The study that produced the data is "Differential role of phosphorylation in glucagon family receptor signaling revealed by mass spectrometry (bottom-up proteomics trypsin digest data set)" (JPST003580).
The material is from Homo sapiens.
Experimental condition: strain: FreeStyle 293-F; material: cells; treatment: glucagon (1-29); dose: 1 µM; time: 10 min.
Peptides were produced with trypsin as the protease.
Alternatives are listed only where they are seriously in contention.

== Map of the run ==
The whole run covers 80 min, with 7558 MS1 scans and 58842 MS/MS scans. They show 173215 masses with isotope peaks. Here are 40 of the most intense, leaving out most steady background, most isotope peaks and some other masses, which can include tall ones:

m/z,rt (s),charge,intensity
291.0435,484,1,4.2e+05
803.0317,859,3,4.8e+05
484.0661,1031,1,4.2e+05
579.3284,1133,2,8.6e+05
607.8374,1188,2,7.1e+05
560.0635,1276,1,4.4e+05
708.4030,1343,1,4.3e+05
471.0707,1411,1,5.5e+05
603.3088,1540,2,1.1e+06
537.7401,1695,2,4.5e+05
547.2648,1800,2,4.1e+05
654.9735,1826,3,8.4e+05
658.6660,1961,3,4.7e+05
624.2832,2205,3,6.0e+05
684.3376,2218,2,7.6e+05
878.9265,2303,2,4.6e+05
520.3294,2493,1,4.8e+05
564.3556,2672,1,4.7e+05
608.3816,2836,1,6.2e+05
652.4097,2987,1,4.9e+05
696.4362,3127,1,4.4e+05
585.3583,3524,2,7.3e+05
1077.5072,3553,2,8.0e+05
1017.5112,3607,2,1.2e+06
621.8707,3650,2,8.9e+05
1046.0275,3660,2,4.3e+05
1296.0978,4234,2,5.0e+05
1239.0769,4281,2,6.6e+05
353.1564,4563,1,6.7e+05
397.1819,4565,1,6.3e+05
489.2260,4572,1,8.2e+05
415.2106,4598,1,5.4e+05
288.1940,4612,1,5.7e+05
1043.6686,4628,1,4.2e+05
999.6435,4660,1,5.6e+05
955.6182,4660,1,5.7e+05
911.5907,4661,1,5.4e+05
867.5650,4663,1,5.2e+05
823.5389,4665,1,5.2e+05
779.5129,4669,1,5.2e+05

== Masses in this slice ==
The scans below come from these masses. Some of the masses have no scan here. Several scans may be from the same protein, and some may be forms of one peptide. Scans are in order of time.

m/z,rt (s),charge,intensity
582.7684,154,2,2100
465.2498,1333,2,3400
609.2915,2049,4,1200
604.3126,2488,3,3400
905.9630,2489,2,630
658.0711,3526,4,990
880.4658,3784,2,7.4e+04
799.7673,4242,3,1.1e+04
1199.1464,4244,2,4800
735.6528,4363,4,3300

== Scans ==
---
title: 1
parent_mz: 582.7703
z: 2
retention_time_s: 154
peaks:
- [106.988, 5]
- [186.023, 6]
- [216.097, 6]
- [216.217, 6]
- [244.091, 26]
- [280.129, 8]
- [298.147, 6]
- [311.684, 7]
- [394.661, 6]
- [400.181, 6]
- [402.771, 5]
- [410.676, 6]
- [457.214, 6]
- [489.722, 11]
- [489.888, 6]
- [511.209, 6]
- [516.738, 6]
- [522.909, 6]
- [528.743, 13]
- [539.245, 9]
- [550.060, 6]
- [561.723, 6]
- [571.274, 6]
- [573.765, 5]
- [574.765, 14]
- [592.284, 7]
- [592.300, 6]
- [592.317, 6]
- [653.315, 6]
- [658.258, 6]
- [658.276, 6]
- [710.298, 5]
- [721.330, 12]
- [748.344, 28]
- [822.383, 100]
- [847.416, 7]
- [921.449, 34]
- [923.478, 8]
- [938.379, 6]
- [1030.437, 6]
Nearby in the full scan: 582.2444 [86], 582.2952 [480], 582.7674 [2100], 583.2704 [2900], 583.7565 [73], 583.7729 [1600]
Marked peaks:
mz,ion
216.097,a2
244.091,b2
516.738,y9-NH3++
573.765,prec-H2O++
592.300,y5
721.330,y6
822.383,y7
921.449,y8
Leading candidate: DQVTENTTEK (fair, 75%)
Source protein: Serpin B4 (SERPINB4, P48594), if the peptide is right

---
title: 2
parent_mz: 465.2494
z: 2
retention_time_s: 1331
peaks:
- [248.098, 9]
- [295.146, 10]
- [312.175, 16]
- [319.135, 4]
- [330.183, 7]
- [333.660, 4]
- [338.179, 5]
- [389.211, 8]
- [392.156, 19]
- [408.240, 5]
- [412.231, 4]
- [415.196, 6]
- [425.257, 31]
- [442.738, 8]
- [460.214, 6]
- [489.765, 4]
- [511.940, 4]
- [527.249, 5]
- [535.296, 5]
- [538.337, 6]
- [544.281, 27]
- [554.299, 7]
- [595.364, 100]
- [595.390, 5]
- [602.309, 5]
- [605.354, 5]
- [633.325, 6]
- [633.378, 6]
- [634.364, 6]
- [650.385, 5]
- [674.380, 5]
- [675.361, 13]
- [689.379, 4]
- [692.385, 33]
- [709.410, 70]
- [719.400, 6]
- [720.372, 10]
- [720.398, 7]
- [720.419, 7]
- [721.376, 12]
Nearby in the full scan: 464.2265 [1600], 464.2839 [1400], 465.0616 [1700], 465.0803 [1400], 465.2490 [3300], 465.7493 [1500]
Marked peaks:
mz,ion
295.146,y2-NH3
312.175,y2
392.156,b3
408.240,y3-NH3
425.257,y3
538.337,y4
595.364,y5
692.385,y6-NH3
709.410,y6
Leading candidate: (+57.02)-YNGLIHR (good, 85%)
Source protein: Large ribosomal subunit protein eL28 (RPL28, P46779)

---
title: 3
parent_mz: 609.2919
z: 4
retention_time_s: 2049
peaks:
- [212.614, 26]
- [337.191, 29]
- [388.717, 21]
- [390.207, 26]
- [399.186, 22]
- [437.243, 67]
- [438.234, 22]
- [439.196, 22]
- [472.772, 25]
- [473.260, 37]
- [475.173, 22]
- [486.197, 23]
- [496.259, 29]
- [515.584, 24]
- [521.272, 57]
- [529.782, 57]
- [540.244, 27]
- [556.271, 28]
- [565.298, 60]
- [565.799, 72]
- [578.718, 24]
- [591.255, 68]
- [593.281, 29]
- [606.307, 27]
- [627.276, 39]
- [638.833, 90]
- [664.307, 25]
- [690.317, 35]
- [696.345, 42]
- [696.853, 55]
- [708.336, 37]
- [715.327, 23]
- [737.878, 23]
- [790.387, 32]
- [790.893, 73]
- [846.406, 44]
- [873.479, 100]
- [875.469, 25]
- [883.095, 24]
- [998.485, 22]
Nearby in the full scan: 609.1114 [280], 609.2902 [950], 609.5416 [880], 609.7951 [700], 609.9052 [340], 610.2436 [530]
Marked peaks:
mz,ion
388.717,y6++
437.243,y7++
439.196,b3
521.272,y9-NH3++
529.782,y9++
540.244,b4
565.298,y10++
565.799,y10++ M+1
627.276,b5
638.833,y11++
696.345,y12++
708.336,b6-H2O
790.387,y14++
846.406,y15-NH3++
873.479,y7
998.485,y18++
Leading candidate: FYQTSVESTDFANAPEESRKK (firm, 99%)
Source protein: Serpin B4 (SERPINB4, P48594)

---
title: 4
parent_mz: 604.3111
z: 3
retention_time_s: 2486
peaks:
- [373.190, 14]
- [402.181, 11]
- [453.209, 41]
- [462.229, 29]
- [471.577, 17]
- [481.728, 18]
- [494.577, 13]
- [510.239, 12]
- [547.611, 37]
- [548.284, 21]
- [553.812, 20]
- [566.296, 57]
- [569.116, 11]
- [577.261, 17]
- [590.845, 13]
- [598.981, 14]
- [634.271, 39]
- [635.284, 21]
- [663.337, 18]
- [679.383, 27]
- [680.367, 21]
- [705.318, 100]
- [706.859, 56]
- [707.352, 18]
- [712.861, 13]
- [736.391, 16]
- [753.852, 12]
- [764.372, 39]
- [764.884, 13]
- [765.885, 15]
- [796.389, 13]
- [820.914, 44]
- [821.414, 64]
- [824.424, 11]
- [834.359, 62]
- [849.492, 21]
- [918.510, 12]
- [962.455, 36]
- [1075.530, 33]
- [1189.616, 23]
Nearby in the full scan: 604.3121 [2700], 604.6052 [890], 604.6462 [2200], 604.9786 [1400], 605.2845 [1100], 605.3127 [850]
Marked peaks:
mz,ion
373.190,y3-H2O
453.209,int LDSH
462.229,y4
481.728,y9++
547.611,y15+++
553.812,b10++
577.261,y5
634.271,y6
663.337,y12++
705.318,y7
706.859,y13++
736.391,b7
764.372,y14++
820.914,y15++
821.414,y15++ M+1
834.359,y8
849.492,b8
962.455,y9
1075.530,y10
Leading candidate: GLLDSHLIKEAGDAESR (firm, 99%)
Source protein: 14-3-3 protein sigma (SFN, P31947)

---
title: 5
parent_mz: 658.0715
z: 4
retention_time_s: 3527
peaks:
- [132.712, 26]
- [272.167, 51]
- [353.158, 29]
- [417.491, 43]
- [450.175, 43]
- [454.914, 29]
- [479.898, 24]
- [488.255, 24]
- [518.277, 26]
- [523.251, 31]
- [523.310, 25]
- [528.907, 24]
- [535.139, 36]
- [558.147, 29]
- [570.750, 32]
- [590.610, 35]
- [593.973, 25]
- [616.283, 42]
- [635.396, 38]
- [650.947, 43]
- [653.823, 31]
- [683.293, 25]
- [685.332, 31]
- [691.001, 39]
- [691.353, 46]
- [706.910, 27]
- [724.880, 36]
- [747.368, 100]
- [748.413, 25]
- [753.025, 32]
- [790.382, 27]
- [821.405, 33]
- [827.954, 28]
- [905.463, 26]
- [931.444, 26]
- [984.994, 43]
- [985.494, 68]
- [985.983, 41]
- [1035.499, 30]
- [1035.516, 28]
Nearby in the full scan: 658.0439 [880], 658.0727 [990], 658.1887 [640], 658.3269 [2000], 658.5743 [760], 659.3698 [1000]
Marked peaks:
mz,ion
272.167,y2
635.396,y5
653.823,prec-NH3++++
984.994,y16++
985.494,y16++ M+1
1035.516,y17++
Leading candidate: LMEWTSLQNMRETC(+57.02)VDLHLPR (tentative, 60%)
Source protein: Serpin B4 (SERPINB4, P48594), if the peptide is right

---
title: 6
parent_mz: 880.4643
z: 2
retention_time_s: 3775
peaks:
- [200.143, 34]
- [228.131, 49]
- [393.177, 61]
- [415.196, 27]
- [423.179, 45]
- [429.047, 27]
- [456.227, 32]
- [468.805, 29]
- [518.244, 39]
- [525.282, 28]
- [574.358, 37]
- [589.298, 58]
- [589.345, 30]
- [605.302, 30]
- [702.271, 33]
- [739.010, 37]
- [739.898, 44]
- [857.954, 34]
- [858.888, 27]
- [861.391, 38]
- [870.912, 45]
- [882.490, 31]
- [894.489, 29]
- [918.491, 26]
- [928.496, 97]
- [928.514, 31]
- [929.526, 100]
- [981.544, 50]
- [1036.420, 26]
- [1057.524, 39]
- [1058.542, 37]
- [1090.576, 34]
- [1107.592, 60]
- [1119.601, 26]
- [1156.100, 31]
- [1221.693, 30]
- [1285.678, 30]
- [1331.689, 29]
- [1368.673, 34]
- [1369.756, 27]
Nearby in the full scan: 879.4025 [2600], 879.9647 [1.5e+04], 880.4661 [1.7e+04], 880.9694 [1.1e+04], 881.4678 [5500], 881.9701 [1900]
Marked peaks:
mz,ion
393.177,b3
574.358,y5
739.898,y12-NH3++
1090.576,y9-NH3
1107.592,y9
Leading candidate: TYQFLQEYLDAIKK (tentative, 60%)
Source protein: Serpin B4 (SERPINB4, P48594), if the peptide is right

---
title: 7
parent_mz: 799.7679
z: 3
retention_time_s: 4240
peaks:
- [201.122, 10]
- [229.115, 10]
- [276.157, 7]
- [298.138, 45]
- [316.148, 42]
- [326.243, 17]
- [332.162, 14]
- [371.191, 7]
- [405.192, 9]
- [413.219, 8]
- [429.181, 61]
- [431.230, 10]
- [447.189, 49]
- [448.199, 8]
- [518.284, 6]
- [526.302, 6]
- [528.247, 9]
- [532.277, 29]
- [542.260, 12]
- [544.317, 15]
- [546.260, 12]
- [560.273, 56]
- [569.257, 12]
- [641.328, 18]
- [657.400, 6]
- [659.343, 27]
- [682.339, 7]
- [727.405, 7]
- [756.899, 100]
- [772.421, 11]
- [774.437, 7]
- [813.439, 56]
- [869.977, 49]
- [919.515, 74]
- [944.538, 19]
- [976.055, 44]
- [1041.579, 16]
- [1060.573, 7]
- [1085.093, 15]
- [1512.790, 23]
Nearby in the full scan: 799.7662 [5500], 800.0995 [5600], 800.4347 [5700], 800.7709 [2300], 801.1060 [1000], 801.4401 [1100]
Marked peaks:
mz,ion
201.122,a2
229.115,b2
276.157,y2
298.138,b3-H2O
316.148,b3
326.243,int IVL
332.162,int LSM
405.192,y3
429.181,b4-H2O
431.230,int SMIV
447.189,b4
518.284,y4
532.277,a5
542.260,b5-H2O
560.273,b5
569.257,int PNEID
641.328,b6-H2O
659.343,b6
756.899,y13++
772.421,b7
774.437,y6
813.439,y14++
869.977,y15++
919.515,y16++
944.538,y8
976.055,y17++
1041.579,y18++
1085.093,y19++
1512.790,y13
Leading candidate: DLSMIVLLPNEIDGLQKLEEK (firm, 99%)
Source protein: Serpin B4 (SERPINB4, P48594) (or a close relative)

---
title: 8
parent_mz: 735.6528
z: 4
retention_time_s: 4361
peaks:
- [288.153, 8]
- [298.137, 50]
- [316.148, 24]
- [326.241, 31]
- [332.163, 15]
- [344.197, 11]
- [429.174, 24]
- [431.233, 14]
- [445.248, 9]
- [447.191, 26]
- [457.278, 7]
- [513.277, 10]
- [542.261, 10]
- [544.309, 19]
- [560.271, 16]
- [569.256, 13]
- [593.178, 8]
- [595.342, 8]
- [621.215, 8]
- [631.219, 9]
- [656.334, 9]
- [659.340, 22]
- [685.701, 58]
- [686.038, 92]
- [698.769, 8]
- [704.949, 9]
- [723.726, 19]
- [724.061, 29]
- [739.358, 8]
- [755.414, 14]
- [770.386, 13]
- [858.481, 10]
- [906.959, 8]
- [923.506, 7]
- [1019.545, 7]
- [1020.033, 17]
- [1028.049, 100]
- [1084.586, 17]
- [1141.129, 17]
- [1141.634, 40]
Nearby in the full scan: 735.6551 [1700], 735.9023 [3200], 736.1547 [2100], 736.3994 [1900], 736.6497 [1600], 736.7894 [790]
Compared with scan 7, the neutral mass is about 542.30 Da heavier. Shared peaks include that scan's b3, b4, b5 and b6. Moved by the same mass, divided by the ion's charge: scan 7's y13++ to 1028.049 (y18++ here), y14++ to 1084.586 (y19++ here), y15++ to 1141.129 (y20++ here).
Marked peaks:
mz,ion
288.153,a3
298.137,b3-H2O
316.148,b3
326.241,int IVL
332.163,int LSM
344.197,int MIV
429.174,b4-H2O
431.233,int SMIV
445.248,int LSMI
447.191,b4
457.278,int MIVL
542.261,b5-H2O
560.271,b5
569.256,int PNEID
659.340,b6
685.701,y18+++
686.038,y18+++ M+1
1028.049,y18++
1084.586,y19++
1141.129,y20++
1141.634,y20++ M+1
Leading candidate: DLSMIVLLPNEIDGLQKLEEKLTAEK (tentative, 60%)
Source protein: Serpin B4 (SERPINB4, P48594) (or a close relative), if the peptide is right

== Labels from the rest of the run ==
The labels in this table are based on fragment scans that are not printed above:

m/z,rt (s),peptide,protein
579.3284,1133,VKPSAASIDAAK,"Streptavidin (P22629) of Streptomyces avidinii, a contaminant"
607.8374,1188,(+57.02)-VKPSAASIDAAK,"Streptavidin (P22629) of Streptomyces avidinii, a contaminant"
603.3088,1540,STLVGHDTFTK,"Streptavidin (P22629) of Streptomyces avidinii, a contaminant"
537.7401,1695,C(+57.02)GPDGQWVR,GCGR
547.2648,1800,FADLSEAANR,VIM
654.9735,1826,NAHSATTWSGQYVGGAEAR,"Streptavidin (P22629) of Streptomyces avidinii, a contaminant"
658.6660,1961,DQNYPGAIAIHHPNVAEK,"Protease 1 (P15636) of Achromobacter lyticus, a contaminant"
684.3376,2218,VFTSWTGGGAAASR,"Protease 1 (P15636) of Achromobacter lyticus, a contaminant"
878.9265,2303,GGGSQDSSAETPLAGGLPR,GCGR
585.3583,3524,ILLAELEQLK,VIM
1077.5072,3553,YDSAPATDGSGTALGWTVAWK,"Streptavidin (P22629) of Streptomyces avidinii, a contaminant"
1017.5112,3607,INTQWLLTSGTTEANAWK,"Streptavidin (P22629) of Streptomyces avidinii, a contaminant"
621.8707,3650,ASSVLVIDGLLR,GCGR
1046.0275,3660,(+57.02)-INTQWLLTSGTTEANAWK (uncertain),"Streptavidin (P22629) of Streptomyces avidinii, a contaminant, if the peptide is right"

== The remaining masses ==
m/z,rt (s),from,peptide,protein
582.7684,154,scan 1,DQVTENTTEK (uncertain),"SERPINB4, if the peptide is right"
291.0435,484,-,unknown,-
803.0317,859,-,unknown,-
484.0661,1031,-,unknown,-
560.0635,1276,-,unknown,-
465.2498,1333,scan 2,(+57.02)-YNGLIHR,RPL28
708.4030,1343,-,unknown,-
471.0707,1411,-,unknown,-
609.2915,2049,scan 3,FYQTSVESTDFANAPEESRKK,SERPINB4
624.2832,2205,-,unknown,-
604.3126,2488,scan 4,GLLDSHLIKEAGDAESR,SFN
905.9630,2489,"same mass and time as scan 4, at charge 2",GLLDSHLIKEAGDAESR,SFN
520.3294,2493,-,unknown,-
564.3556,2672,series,"probably an ethoxylated polymer, in a series 44.026 Da apart in neutral mass",-
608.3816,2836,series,"probably an ethoxylated polymer, in a series 44.026 Da apart in neutral mass",-
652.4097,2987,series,"probably an ethoxylated polymer, in a series 44.026 Da apart in neutral mass",-
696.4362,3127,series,"probably an ethoxylated polymer, in a series 44.026 Da apart in neutral mass",-
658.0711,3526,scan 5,LMEWTSLQNMRETC(+57.02)VDLHLPR (uncertain),"SERPINB4, if the peptide is right"
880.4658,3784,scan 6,TYQFLQEYLDAIKK (uncertain),"SERPINB4, if the peptide is right"
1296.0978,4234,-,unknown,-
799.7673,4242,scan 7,DLSMIVLLPNEIDGLQKLEEK,SERPINB4 (or a close relative)
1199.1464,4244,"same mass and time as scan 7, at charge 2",DLSMIVLLPNEIDGLQKLEEK,SERPINB4 (or a close relative)
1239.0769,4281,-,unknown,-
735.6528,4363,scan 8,DLSMIVLLPNEIDGLQKLEEKLTAEK (uncertain),"SERPINB4 (or a close relative), if the peptide is right"
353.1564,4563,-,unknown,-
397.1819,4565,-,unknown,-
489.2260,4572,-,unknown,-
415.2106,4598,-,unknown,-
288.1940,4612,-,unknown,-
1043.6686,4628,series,"probably an ethoxylated polymer, in a series 44.026 Da apart in neutral mass",-
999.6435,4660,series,"probably an ethoxylated polymer, in a series 44.026 Da apart in neutral mass",-
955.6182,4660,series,"probably an ethoxylated polymer, in a series 44.026 Da apart in neutral mass",-
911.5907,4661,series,"probably an ethoxylated polymer, in a series 44.026 Da apart in neutral mass",-
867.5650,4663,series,"probably an ethoxylated polymer, in a series 44.026 Da apart in neutral mass",-
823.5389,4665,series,"probably an ethoxylated polymer, in a series 44.026 Da apart in neutral mass",-
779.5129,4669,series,"probably an ethoxylated polymer, in a series 44.026 Da apart in neutral mass",-

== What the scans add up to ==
- Scans 3 and 7: 2 peptides of Serpin B4 (SERPINB4, P48594). These scans cover residues 126-146 and 240-260 of its 390 residues. 1 of the peptides could also come from a close relative. Scans 1, 5, 6 and 8 may belong here too.